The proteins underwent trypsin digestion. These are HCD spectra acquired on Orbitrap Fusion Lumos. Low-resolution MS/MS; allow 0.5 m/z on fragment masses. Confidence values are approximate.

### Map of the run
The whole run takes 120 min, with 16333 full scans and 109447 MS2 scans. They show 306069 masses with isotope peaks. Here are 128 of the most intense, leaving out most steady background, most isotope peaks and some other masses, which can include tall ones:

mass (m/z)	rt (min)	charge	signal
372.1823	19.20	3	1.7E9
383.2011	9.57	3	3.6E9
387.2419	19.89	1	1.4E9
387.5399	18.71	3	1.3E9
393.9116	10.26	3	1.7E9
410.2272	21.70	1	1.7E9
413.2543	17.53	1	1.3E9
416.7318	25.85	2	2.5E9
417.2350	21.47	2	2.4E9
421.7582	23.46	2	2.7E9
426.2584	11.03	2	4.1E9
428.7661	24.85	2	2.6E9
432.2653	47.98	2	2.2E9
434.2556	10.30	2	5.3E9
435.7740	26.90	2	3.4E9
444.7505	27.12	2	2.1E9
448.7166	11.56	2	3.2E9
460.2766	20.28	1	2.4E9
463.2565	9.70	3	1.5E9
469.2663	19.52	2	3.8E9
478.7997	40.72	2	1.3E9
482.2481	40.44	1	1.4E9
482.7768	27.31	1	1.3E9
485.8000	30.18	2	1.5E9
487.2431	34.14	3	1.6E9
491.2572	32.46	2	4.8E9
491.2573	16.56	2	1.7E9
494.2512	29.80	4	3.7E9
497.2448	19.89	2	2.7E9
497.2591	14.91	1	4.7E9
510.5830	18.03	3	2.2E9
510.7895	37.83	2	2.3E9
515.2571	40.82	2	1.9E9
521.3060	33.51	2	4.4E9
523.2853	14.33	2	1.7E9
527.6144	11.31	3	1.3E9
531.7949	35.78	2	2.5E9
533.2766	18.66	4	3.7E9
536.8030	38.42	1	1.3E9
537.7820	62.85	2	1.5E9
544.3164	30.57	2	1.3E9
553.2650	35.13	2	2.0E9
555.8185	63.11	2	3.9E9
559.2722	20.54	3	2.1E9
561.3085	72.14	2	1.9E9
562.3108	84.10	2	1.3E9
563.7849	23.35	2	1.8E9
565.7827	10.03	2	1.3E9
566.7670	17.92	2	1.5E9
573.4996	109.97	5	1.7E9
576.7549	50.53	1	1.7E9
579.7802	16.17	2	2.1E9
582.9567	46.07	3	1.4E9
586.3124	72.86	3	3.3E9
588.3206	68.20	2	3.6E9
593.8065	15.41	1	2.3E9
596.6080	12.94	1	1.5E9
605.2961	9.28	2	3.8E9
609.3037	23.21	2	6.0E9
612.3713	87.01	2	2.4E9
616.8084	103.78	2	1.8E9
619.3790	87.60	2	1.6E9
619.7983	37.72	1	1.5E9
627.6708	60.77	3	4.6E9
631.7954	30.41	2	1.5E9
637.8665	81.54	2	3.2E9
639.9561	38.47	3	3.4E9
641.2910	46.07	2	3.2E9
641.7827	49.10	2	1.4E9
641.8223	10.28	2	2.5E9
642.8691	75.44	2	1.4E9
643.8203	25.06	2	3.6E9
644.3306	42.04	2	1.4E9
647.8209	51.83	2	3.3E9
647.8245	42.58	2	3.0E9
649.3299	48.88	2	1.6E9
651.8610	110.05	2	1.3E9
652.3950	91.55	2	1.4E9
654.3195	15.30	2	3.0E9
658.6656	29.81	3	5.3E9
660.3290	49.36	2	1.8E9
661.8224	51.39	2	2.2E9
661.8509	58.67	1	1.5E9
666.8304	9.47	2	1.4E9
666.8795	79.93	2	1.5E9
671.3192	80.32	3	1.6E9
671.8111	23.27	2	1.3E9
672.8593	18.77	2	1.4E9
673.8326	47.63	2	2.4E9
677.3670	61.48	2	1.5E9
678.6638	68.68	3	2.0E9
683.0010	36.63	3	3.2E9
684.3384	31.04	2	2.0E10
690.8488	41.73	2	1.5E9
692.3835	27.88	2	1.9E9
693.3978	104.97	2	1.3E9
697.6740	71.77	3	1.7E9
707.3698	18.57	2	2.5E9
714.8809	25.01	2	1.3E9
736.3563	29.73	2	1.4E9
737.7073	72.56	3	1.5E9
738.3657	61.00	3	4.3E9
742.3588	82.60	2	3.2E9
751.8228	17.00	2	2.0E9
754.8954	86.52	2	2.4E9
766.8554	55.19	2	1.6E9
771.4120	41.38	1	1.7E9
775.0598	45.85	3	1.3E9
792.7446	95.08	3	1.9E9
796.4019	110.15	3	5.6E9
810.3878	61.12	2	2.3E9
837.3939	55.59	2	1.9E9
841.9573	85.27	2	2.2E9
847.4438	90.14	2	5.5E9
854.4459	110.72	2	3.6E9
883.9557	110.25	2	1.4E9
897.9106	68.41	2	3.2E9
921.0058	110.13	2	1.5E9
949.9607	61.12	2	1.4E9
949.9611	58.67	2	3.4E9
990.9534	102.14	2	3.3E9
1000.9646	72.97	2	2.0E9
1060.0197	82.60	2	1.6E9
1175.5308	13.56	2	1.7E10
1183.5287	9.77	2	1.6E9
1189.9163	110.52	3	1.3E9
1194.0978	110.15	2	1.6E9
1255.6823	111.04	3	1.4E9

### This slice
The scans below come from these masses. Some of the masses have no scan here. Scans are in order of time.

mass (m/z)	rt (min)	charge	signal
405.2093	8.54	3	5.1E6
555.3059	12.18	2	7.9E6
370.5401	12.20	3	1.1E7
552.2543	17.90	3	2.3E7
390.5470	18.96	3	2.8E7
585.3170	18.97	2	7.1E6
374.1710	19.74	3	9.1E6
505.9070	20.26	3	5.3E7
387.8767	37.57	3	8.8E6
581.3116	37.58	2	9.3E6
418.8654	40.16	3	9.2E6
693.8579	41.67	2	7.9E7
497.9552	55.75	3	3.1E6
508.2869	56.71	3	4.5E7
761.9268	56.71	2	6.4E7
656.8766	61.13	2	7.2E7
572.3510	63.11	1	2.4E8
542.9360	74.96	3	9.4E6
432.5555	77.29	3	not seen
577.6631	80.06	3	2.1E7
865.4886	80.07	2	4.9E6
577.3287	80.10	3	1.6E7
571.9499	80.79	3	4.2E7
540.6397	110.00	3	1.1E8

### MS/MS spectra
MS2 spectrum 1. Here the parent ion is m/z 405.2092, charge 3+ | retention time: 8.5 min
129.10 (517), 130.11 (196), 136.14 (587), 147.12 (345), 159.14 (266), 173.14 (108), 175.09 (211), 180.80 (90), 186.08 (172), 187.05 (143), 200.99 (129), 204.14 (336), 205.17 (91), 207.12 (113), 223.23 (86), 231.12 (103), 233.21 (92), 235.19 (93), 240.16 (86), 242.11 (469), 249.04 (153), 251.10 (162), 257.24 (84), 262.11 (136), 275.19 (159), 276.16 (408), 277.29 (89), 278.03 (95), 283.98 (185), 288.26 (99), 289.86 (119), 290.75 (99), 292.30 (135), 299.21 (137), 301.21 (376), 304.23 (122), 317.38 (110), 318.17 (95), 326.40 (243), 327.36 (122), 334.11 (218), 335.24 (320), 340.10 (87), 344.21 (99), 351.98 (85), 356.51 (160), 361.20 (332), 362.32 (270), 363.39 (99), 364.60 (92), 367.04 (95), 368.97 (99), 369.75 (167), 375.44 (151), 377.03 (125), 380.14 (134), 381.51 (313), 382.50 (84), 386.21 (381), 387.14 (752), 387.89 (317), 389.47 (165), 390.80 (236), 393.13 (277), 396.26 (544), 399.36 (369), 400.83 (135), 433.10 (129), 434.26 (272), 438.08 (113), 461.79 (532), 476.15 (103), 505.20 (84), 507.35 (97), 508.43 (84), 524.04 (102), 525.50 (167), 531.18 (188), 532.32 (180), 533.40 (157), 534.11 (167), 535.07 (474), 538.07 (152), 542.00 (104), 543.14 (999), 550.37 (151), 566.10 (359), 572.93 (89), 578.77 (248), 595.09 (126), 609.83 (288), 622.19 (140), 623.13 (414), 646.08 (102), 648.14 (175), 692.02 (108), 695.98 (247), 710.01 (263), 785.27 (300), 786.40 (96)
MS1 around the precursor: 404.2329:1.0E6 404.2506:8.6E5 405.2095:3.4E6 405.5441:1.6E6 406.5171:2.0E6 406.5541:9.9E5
Peptide: GAYHHITVMGK
Match probability: 99%
Peaks accounted for: y(1) = 147.12 | y(2) = 204.14 | y(3) = 335.24 | y(4) = 434.26 | y(8)++ = 461.79 | y(9)++ = 543.14 | y(10)++ = 578.77 | y(10)+++ = 386.21 | b(2) = 129.10 | b(7)++ = 390.80 | y(2)-H2O = 186.08 | precursor-H2O+++ = 399.36 | Y immonium = 136.14

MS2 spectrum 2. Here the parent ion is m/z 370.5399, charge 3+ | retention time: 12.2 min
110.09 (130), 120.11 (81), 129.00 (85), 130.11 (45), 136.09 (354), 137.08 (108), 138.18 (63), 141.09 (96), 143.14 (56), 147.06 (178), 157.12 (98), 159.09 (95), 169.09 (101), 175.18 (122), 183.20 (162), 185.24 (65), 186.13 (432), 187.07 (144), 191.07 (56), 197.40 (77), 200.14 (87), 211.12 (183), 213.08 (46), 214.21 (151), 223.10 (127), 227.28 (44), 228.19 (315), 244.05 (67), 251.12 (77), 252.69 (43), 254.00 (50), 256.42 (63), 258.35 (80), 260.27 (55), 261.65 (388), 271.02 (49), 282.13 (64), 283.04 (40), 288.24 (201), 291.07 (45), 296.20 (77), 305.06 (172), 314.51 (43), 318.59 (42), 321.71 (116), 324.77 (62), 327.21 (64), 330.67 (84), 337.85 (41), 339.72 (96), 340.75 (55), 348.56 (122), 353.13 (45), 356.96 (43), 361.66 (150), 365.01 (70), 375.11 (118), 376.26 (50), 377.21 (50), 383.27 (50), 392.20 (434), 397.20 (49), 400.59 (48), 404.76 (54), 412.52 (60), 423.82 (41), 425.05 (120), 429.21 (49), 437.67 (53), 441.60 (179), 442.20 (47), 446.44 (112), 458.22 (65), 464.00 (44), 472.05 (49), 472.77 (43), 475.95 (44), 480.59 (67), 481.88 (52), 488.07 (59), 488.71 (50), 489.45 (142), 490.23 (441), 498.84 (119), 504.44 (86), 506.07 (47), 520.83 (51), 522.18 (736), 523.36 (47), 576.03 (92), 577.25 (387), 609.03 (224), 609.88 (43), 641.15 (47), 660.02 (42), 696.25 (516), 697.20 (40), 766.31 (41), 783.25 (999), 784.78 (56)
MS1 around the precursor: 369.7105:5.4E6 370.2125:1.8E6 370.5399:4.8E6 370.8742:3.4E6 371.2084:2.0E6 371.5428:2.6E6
Peptide: LNVSSSPHIR
Match probability: 99%
Peaks accounted for: y(1) = 175.18 | y(2) = 288.24 | y(3) = 425.05 | y(4) = 522.18 | y(5)++ = 305.06 | y(6) = 696.25 | y(6)++ = 348.56 | y(7) = 783.25 | y(7)++ = 392.20 | y(8)++ = 441.60 | y(9)++ = 498.84 | b(2) = 228.19 | a(2) = 200.14 | y(4)++ or y(7)+++ = 261.65 | H immonium = 110.09 | y(4) M+1 = 523.36 | y(6) M+1 = 697.20

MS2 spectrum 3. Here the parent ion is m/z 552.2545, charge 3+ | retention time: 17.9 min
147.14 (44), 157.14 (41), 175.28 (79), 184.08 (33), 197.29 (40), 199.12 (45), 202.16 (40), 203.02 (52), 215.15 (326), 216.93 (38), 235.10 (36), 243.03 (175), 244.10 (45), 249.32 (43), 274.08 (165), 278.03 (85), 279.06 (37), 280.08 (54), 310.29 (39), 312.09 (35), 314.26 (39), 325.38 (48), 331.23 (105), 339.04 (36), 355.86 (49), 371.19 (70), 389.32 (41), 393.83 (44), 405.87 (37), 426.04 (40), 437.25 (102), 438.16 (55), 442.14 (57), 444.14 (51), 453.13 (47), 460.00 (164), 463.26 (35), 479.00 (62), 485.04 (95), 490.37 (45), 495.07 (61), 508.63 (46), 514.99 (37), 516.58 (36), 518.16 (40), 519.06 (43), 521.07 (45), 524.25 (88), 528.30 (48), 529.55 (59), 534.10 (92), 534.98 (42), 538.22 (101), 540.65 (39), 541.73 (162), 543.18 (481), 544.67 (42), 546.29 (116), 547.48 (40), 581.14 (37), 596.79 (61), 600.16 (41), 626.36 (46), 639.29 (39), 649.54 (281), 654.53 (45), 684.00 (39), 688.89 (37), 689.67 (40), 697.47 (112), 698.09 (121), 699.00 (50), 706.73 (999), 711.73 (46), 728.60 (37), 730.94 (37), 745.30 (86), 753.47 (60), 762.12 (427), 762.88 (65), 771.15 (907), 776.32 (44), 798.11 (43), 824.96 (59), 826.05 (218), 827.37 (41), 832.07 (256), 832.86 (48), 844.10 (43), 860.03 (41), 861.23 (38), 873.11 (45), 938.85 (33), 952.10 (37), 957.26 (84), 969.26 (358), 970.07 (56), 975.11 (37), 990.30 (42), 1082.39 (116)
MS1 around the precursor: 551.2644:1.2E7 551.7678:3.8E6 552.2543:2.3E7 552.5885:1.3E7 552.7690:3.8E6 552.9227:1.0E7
Peptide: IENSEIHSNC(+125.05)EVR
Match probability: 99%
Peaks accounted for: y(2) = 274.08 | y(5) = 745.30 | y(7) = 969.26 | y(7)++ = 485.04 | y(8) = 1082.39 | y(8)++ = 541.73 | y(10)++ = 649.54 | y(11)++ = 706.73 | y(12)++ = 771.15 | b(2) = 243.03 | b(4) = 444.14 | b(3)-H2O = 339.04 | a(2) = 215.15 | precursor-H2O+++ = 546.29 | y(7) M+1 = 970.07

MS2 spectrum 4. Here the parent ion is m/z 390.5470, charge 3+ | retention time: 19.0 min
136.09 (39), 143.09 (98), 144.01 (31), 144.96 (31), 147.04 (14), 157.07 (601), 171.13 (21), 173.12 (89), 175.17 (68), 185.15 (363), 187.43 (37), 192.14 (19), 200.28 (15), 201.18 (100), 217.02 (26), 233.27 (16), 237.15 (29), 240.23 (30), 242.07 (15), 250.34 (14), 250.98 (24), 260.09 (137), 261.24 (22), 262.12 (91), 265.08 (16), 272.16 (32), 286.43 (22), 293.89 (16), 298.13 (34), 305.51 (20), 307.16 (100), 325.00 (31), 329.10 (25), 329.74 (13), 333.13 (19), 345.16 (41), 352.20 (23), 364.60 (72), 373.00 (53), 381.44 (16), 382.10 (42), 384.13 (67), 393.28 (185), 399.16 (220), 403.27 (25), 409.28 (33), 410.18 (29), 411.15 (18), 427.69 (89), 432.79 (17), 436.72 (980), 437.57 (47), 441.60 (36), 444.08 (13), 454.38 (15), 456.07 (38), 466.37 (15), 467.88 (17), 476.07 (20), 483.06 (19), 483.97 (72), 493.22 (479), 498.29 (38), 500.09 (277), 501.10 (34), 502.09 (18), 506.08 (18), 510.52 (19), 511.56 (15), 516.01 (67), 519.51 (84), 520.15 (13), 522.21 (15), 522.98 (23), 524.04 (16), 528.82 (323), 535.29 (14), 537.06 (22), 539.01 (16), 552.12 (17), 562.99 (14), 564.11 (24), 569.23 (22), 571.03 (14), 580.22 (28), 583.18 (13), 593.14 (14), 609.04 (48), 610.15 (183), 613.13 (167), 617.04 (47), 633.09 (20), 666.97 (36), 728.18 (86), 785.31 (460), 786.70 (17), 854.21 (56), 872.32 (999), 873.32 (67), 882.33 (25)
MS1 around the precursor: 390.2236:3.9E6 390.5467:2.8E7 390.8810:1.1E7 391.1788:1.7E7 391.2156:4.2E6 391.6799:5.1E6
Peptide: IAISGDLTHSR
Match probability: 99%
Peaks accounted for: y(1) = 175.17 | y(2) = 262.12 | y(3) = 399.16 | y(4) = 500.09 | y(5) = 613.13 | y(5)++ = 307.16 | y(6) = 728.18 | y(6)++ = 364.60 | y(7) = 785.31 | y(7)++ = 393.28 | y(8) = 872.32 | y(8)++ = 436.72 | y(9)++ = 493.22 | y(10)++ = 528.82 | b(2) = 185.15 | b(3) = 298.13 | b(10)++ = 498.29 | y(8)-H2O++ = 427.69 | a(2) or y(1)-H2O = 157.07 | y(4) M+1 = 501.10 | y(8) M+1 = 873.32

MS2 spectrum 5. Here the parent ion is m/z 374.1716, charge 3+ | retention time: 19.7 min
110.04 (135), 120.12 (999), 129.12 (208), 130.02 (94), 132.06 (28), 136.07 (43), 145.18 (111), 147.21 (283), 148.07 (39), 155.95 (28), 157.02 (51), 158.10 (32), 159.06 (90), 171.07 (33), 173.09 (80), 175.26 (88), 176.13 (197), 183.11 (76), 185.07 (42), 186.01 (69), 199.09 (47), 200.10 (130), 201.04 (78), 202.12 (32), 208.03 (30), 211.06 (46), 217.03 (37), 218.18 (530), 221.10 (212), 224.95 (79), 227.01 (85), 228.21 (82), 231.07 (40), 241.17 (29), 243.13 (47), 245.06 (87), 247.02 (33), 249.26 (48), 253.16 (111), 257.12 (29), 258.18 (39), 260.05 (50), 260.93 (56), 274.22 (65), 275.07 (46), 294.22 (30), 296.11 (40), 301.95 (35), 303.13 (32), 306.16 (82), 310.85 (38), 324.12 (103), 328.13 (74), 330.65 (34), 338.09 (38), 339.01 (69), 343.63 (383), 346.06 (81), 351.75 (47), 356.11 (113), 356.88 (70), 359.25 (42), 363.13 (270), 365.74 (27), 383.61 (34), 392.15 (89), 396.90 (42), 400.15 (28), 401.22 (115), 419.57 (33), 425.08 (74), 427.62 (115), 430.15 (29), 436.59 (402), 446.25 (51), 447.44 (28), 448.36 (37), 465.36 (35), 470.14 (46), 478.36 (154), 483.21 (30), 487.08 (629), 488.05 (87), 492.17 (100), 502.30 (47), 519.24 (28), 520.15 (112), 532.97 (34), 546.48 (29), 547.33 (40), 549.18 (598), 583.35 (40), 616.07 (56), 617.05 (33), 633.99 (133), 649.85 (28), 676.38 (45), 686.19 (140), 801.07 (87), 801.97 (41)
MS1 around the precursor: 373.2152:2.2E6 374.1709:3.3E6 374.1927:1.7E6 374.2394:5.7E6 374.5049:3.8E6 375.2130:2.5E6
Peptide: unidentified

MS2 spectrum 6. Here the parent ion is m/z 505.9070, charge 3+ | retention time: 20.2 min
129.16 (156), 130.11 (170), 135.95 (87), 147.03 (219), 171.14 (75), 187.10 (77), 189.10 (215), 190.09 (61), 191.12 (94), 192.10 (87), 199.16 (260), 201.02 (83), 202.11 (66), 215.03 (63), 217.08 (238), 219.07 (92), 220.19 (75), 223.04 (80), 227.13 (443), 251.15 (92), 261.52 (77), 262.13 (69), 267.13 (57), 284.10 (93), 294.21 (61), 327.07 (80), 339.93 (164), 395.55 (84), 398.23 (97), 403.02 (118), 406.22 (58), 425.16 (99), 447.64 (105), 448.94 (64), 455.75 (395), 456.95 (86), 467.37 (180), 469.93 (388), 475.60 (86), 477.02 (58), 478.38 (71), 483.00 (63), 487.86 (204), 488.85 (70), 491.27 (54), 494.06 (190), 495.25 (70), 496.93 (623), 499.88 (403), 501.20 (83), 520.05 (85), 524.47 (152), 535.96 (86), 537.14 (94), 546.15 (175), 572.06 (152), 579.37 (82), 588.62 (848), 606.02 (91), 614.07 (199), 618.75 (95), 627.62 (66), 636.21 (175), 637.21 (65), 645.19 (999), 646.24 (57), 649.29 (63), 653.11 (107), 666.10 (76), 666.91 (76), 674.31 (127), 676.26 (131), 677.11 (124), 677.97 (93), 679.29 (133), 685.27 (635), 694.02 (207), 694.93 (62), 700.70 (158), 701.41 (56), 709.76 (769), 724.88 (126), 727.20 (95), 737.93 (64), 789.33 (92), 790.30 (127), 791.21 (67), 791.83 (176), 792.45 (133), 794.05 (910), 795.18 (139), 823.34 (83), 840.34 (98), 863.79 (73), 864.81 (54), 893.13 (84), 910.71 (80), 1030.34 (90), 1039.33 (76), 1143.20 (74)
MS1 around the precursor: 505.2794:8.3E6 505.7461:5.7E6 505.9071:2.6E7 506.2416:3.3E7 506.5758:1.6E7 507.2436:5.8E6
Peptide: PEIHEDRDVYDK
Match probability: 99%
Peaks accounted for: y(1) = 147.03 | y(2) = 262.13 | y(3) = 425.16 | y(6)++ = 398.23 | y(7)++ = 455.75 | y(8) = 1039.33 | y(8)++ = 520.05 | y(9)++ = 588.62 | y(10)++ = 645.19 | y(11)++ = 709.76 | b(2) = 227.13 | b(3) = 339.93 | b(4) = 477.02 | b(8)++ = 496.93 | b(9)++ = 546.15 | b(11)++ = 685.27 | y(1)-NH3 = 130.11 | b(8)-H2O++ = 487.86 | precursor-H2O+++ = 499.88 | Y immonium = 135.95

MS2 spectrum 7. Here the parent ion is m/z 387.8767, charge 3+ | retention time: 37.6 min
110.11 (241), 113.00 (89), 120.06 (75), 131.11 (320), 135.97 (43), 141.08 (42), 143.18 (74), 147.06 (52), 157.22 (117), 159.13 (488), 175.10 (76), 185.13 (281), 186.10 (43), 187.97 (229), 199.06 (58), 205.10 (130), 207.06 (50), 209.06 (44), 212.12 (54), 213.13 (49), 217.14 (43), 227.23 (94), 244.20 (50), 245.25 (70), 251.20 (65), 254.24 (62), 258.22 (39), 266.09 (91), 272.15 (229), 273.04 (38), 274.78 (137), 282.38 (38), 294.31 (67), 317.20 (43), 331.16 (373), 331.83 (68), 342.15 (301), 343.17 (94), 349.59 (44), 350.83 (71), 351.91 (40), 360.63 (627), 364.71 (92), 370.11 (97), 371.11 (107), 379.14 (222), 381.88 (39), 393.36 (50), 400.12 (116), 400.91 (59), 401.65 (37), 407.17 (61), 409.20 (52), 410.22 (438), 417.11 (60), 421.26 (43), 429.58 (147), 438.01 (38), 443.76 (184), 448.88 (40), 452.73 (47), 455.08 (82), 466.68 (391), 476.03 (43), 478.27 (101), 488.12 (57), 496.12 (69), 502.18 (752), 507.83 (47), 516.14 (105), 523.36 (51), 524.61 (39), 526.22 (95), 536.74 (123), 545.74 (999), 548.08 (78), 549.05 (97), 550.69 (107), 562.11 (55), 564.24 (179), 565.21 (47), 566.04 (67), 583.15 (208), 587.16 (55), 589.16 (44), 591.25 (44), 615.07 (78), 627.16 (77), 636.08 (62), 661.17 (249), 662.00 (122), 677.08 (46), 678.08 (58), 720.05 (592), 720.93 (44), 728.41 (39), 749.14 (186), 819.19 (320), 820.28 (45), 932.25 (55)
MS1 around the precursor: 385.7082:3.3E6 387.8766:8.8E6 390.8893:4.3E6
Peptide: ASALVHQIHW
Match probability: 99%
Peaks accounted for: y(1) = 205.10 | y(2) = 342.15 | y(3) = 455.08 | y(4) = 583.15 | y(5) = 720.05 | y(5)++ = 360.63 | y(6) = 819.19 | y(6)++ = 410.22 | y(7)++ = 466.68 | y(8)++ = 502.18 | y(9)++ = 545.74 | y(9)-H2O++ = 536.74 | a(2) = 131.11 | H immonium = 110.11 | y(5) M+1 = 720.93

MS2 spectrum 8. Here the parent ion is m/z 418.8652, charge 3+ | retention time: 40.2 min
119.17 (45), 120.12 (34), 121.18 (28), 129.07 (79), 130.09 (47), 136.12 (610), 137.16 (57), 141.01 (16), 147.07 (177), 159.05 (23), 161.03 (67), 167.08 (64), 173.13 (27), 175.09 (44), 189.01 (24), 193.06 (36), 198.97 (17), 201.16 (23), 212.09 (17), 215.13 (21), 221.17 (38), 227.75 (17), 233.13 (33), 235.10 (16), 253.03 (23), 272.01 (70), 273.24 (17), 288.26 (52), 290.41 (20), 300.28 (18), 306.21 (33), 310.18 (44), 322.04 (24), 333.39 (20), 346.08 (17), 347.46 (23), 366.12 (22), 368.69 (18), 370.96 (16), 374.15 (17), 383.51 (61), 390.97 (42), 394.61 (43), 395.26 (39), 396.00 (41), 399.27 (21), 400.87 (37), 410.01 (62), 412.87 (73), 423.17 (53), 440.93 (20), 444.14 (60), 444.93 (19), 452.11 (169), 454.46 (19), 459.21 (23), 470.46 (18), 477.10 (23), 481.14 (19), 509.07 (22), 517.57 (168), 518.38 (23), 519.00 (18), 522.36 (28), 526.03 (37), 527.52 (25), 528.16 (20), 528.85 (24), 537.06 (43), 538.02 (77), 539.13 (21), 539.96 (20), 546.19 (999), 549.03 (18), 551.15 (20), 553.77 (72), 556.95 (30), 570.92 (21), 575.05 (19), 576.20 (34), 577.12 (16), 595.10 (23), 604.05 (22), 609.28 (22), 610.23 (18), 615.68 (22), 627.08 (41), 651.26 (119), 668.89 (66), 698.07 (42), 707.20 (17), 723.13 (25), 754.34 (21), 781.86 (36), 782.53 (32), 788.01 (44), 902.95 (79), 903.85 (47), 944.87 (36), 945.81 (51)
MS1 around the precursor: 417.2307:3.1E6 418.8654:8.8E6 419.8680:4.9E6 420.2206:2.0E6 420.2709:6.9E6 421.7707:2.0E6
Peptide: YGMDHLDLYK
Match probability: 99%
Peaks accounted for: y(1) = 147.07 | y(2) = 310.18 | y(3) = 423.17 | y(5) = 651.26 | y(7)++ = 452.11 | y(8)++ = 517.57 | y(9)++ = 546.19 | b(2) = 221.17 | a(2) = 193.06 | Y immonium = 136.12

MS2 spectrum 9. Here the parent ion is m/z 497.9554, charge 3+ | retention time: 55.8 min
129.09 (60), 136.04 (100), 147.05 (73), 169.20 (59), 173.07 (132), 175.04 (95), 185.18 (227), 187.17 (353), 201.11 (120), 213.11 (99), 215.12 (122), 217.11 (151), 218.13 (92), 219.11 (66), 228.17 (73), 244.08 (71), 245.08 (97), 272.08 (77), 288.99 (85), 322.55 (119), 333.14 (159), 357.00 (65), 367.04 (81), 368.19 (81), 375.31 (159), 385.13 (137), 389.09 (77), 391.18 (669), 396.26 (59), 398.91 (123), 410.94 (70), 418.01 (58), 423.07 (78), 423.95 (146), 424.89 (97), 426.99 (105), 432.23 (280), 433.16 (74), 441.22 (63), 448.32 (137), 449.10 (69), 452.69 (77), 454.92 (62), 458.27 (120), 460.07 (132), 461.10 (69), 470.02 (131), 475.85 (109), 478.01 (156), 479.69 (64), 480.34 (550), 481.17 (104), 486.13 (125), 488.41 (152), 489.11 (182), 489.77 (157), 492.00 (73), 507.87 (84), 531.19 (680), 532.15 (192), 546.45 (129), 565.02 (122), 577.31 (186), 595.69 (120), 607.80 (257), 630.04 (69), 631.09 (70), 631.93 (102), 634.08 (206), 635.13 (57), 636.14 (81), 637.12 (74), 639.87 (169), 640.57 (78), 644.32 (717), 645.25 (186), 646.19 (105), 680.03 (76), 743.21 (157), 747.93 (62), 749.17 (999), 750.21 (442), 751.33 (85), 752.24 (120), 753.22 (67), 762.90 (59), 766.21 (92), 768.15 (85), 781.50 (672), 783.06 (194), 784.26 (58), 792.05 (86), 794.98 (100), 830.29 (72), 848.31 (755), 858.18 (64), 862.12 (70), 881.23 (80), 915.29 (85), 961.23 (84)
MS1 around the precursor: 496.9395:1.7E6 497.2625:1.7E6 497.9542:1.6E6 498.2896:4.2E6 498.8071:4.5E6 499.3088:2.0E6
Peptide: RYASVGDVIVVSVK
Match probability: 99%
Peaks accounted for: y(1) = 147.05 | y(3) = 333.14 | y(4) = 432.23 | y(5) = 531.19 | y(6) = 644.32 | y(7) = 743.21 | y(9) = 915.29 | y(9)++ = 458.27 | y(10)++ = 507.87 | b(3) = 391.18 | b(4) = 478.01 | b(5) = 577.31 | b(6) = 634.08 | b(7) = 749.17 | b(7)++ = 375.31 | b(8) = 848.31 | b(4)-H2O = 460.07 | b(8)-H2O = 830.29 | Y immonium = 136.04 | y(4) M+1 = 433.16 | y(5) M+1 = 532.15 | b(6) M+1 = 635.13 | y(6) M+1 = 645.25 | b(7) M+1 = 750.21

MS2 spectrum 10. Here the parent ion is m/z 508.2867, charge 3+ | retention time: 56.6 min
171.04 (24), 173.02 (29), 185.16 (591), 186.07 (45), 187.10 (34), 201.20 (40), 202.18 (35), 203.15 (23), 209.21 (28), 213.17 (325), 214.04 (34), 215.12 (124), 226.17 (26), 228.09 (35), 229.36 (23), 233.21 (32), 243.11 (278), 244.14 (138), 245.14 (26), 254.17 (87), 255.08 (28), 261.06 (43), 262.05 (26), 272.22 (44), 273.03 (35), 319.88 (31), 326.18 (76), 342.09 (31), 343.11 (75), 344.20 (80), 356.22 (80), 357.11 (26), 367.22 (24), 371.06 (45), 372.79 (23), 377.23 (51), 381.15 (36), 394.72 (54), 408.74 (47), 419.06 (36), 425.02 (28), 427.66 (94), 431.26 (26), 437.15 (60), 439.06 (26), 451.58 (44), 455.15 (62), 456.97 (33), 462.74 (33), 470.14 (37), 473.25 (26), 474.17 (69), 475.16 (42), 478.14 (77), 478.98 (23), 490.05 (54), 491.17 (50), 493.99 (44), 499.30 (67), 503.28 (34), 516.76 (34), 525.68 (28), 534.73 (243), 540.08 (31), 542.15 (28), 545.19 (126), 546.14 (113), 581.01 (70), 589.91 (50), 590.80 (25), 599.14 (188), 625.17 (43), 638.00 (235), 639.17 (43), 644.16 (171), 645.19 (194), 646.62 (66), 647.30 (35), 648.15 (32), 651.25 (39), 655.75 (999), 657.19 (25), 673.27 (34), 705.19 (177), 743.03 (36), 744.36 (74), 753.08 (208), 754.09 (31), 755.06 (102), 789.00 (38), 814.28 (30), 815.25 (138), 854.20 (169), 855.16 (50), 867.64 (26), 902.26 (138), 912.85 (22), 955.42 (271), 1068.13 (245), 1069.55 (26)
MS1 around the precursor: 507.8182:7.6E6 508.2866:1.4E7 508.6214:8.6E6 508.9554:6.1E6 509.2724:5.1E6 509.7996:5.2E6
Peptide: LVLEITTDGSIHPK
Match probability: 99%
Peaks accounted for: y(3) = 381.15 | y(6) = 638.00 | y(7) = 753.08 | y(8) = 854.20 | y(8)++ = 427.66 | y(9) = 955.42 | y(10) = 1068.13 | y(10)++ = 534.73 | y(11)++ = 599.14 | y(12)++ = 655.75 | y(13)++ = 705.19 | b(2) = 213.17 | b(3) = 326.18 | b(4) = 455.15 | a(2) = 185.16 | y(6) M+1 = 639.17 | y(7) M+1 = 754.09 | y(8) M+1 = 855.16

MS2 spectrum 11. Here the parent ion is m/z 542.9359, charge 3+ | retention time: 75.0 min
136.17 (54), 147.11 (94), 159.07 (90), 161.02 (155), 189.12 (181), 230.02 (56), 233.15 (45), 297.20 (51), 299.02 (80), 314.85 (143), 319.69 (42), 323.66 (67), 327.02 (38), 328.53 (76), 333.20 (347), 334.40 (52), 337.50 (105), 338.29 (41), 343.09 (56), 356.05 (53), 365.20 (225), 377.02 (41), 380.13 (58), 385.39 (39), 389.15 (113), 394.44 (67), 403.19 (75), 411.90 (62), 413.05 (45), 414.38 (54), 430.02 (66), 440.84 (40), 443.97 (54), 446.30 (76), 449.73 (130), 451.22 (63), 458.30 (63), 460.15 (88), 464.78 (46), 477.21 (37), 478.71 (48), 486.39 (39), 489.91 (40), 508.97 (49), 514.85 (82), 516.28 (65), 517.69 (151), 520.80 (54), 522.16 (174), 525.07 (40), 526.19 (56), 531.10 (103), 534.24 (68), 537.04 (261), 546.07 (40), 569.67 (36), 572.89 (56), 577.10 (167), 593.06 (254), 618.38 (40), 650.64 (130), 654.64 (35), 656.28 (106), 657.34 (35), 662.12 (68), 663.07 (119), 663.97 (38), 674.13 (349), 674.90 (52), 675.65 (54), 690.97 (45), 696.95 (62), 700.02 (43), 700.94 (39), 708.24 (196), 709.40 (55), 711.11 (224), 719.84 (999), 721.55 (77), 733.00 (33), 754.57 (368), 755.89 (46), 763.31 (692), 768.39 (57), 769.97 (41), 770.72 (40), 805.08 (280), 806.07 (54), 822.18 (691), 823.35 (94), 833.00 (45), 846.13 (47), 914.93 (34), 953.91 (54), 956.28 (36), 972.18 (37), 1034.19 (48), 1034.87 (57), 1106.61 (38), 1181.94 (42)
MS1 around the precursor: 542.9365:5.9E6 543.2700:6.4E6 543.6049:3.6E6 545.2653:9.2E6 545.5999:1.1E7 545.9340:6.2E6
Peptide: TSIRDTMNDFIWK
Match probability: 99%
Peaks accounted for: y(1) = 147.11 | y(2) = 333.20 | y(4) = 593.06 | y(5) = 708.24 | y(6) = 822.18 | y(7)++ = 477.21 | y(10)++ = 663.07 | y(11)++ = 719.84 | y(12)++ = 763.31 | b(2) = 189.12 | b(6) = 674.13 | b(6)++ = 337.50 | b(7) = 805.08 | b(8)++ = 460.15 | b(9) = 1034.19 | b(9)++ = 517.69 | y(2)-H2O = 314.85 | a(2) = 161.02 | y(11)-NH3++ or y(11)-H2O++ = 711.11 | precursor-H2O+++ = 537.04 | W immonium = 159.07 | y(5) M+1 = 709.40 | b(7) M+1 = 806.07 | y(6) M+1 = 823.35

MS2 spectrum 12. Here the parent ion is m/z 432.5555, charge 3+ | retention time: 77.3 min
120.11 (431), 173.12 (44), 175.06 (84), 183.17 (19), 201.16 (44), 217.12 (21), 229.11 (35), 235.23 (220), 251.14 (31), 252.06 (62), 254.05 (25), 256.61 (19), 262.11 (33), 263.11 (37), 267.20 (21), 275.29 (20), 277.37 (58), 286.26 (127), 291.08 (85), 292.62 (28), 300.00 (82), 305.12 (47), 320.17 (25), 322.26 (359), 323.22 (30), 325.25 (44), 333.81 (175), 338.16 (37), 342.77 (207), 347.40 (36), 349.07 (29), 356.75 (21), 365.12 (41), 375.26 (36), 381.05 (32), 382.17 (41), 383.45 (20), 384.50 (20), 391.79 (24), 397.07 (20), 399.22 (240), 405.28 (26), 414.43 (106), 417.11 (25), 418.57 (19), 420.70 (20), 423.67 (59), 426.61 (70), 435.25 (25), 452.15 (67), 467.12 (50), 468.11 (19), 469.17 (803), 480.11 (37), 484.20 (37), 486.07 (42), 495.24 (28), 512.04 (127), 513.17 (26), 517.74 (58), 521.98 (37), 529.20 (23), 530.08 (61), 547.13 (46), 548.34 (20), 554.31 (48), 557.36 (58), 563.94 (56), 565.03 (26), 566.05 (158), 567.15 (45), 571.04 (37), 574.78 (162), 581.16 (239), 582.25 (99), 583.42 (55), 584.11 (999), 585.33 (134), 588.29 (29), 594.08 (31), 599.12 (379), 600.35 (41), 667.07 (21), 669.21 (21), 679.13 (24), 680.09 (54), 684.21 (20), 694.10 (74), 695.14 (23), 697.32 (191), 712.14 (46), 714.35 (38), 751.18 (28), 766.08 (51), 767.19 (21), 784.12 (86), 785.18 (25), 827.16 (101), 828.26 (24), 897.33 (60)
Peptide: FNHLSLDFFR
Match probability: 99%
Peaks accounted for: y(1) = 175.06 | y(2) = 322.26 | y(3) = 469.17 | y(3)++ = 235.23 | y(4) = 584.11 | y(5) = 697.32 | y(6) = 784.12 | y(7) = 897.33 | y(9)++ = 574.78 | b(2) = 262.11 | b(3) = 399.22 | b(4) = 512.04 | b(5) = 599.12 | b(5)++ = 300.00 | b(7) = 827.16 | b(7)++ = 414.43 | b(5)-H2O = 581.16 | b(5)-H2O++ = 291.08 | F immonium = 120.11 | b(4) M+1 = 513.17 | b(5)-H2O M+1 = 582.25 | y(6) M+1 = 785.18 | b(7) M+1 = 828.26

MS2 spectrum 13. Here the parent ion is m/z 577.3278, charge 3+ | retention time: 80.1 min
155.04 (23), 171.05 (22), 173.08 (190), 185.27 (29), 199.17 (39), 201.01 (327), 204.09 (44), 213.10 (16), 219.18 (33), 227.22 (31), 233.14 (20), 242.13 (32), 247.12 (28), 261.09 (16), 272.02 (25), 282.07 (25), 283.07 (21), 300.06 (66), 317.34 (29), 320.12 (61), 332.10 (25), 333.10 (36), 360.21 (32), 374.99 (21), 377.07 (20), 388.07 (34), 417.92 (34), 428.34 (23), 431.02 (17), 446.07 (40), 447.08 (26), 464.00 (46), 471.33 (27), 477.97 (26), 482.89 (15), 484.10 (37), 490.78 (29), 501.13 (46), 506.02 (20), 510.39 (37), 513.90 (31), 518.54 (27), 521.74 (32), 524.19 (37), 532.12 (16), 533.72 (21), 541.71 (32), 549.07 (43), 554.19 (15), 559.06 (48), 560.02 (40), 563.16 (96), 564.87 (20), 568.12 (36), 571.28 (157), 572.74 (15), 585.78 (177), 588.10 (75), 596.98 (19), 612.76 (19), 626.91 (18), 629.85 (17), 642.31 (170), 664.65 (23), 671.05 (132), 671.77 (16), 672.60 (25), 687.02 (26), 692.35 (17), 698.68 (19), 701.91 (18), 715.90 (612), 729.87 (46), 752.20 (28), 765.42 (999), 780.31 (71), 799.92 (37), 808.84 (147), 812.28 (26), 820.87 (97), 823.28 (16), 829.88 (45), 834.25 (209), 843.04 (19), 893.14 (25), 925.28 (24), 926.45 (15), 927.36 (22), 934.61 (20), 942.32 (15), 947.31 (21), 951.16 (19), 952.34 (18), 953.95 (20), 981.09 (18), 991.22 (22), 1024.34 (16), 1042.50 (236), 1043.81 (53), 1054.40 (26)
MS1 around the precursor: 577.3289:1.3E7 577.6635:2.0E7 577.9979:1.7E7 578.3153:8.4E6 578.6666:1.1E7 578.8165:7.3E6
Peptide: AEVFLKPEEVSLAIGK
Match probability: 98%
Peaks accounted for: y(2) = 204.09 | y(10) = 1042.50 | y(10)++ = 521.74 | y(11)++ = 585.78 | y(12)++ = 642.31 | y(13)++ = 715.90 | y(14)++ = 765.42 | y(15)++ = 829.88 | b(2) = 201.01 | b(3) = 300.06 | y(15)-H2O++ = 820.87 | b(3)-H2O = 282.07 | a(2) = 173.08 | b(10)-H2O++ or b(10)-NH3++ = 563.16

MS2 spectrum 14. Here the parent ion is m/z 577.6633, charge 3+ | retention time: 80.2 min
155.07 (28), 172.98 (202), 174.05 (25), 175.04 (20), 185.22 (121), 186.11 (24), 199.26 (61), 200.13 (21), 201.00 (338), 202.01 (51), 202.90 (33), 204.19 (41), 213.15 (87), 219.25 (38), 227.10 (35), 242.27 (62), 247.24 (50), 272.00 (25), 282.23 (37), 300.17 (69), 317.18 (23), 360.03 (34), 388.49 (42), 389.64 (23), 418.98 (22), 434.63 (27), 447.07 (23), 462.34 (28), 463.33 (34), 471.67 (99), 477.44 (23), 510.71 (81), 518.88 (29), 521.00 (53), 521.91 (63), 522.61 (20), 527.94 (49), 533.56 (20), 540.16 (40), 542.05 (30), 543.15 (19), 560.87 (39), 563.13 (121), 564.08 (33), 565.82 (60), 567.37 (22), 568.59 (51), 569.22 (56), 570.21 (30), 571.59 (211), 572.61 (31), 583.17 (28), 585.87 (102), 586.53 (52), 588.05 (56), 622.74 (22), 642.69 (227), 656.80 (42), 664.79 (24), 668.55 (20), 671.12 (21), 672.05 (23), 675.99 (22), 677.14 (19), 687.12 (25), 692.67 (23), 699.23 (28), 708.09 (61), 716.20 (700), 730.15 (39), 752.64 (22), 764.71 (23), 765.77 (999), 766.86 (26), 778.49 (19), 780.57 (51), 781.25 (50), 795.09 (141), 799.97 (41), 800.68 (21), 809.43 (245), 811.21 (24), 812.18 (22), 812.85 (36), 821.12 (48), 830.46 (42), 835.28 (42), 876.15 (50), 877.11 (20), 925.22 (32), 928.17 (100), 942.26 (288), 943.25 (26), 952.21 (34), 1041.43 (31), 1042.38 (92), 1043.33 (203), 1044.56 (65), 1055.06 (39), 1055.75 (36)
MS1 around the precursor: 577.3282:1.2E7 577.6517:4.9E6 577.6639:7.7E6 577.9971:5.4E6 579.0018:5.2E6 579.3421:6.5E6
Peptide: AEVFLKPEEVSLAIGK as its M+1 isotope
Match probability: 99%
Peaks accounted for: y(3) = 317.18 | y(10) = 1042.38 | y(11)++ = 585.87 | y(12)++ = 642.69 | y(13)++ = 716.20 | y(14)++ = 765.77 | y(14)+++ = 510.71 | b(2) = 201.00 | b(4) = 447.07 | b(9) = 1043.33 | y(13)-H2O+++ = 471.67 | a(2) = 172.98 | b(10)-NH3++ or b(10)-H2O++ = 563.13

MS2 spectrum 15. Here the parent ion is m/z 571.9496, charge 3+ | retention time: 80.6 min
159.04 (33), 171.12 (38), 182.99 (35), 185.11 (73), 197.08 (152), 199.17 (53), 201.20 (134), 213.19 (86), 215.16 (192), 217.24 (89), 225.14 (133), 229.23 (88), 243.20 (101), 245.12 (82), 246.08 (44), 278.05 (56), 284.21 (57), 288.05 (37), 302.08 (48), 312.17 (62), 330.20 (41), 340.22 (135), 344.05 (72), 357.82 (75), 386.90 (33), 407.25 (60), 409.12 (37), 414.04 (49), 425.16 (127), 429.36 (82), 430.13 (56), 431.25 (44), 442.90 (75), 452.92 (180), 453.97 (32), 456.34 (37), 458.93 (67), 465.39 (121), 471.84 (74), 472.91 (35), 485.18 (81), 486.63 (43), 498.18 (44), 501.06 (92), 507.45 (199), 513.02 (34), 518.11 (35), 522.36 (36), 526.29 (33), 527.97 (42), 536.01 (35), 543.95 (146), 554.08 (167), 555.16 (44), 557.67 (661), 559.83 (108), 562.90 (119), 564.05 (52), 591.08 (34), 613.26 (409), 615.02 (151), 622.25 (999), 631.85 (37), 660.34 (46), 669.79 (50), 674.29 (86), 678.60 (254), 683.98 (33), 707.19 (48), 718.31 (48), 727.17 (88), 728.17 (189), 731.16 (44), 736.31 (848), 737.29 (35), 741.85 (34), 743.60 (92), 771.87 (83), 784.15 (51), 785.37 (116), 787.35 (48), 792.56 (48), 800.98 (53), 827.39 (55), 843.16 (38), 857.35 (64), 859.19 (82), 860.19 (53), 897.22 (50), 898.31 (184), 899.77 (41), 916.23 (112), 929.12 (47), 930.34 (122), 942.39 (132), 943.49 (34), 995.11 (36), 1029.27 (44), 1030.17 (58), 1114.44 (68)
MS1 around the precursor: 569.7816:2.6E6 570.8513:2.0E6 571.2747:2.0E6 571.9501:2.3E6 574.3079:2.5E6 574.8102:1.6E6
Peptide: ELDLETADVIAHEMK
Match probability: 99%
Peaks accounted for: y(2) = 278.05 | y(4) = 543.95 | y(5) = 615.02 | y(6) = 728.17 | y(7) = 827.39 | y(7)++ = 414.04 | y(8) = 942.39 | y(9)++ = 507.45 | y(10) = 1114.44 | y(10)++ = 557.67 | y(11)++ = 622.25 | y(12)++ = 678.60 | y(13)++ = 736.31 | y(11)-H2O++ = 613.26 | y(13)-H2O++ = 727.17 | y(12)+++ or b(4)-H2O = 452.92 | y(8) M+1 = 943.49

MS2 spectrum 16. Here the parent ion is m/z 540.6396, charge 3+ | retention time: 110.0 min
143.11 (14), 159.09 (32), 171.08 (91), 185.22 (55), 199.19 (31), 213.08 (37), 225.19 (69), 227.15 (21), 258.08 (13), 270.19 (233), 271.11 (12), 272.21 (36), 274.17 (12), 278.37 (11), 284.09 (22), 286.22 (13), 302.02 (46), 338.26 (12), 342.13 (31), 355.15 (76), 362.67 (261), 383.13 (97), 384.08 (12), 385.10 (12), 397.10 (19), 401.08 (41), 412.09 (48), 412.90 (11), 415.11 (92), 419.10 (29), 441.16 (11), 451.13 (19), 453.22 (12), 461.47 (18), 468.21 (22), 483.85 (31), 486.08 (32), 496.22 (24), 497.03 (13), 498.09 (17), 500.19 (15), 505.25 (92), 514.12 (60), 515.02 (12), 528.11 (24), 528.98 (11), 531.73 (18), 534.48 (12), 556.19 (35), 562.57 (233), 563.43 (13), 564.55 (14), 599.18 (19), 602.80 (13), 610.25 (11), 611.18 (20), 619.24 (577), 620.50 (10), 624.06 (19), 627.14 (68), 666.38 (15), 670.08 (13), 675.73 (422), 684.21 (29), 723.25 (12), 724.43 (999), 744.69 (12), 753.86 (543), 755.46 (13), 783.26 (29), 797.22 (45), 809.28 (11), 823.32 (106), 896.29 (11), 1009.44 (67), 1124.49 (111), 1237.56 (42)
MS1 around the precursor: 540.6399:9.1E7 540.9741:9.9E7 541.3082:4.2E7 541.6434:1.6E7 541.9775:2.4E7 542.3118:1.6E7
Peptide: IGVILDWVPAHFPR
Match probability: 99%
Peaks accounted for: y(2) = 272.21 | y(3) = 419.10 | y(4) = 556.19 | y(5) = 627.14 | y(6) = 724.43 | y(6)++ = 362.67 | y(7) = 823.32 | y(7)++ = 412.09 | y(8) = 1009.44 | y(8)++ = 505.25 | y(9) = 1124.49 | y(9)++ = 562.57 | y(10) = 1237.56 | y(10)++ = 619.24 | y(11)++ = 675.73 | y(13)++ = 753.86 | b(2) = 171.08 | b(3) = 270.19 | b(4) = 383.13 | b(5) = 496.22 | b(7) = 797.22 | y(3)-H2O = 401.08 | a(4) = 355.15 | W immonium = 159.09 | b(4) M+1 = 384.08

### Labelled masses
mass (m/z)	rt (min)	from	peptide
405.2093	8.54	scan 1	GAYHHITVMGK
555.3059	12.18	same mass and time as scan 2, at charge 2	LNVSSSPHIR
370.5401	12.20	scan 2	LNVSSSPHIR
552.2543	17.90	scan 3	IENSEIHSNC(+125.05)EVR
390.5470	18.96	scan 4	IAISGDLTHSR
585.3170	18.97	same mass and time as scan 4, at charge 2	IAISGDLTHSR
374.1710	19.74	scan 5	unlabelled
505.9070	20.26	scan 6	PEIHEDRDVYDK
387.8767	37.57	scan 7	ASALVHQIHW
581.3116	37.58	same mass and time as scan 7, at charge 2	ASALVHQIHW
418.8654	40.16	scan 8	YGMDHLDLYK
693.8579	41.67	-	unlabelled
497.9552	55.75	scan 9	RYASVGDVIVVSVK
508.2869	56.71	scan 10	LVLEITTDGSIHPK
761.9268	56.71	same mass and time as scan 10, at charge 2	LVLEITTDGSIHPK
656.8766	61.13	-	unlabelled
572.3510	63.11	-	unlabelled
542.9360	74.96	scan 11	TSIRDTMNDFIWK
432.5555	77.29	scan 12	FNHLSLDFFR
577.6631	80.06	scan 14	AEVFLKPEEVSLAIGK as its M+1 isotope
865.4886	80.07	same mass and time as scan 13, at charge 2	AEVFLKPEEVSLAIGK
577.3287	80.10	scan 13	AEVFLKPEEVSLAIGK
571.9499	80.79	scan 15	ELDLETADVIAHEMK
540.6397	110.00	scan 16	IGVILDWVPAHFPR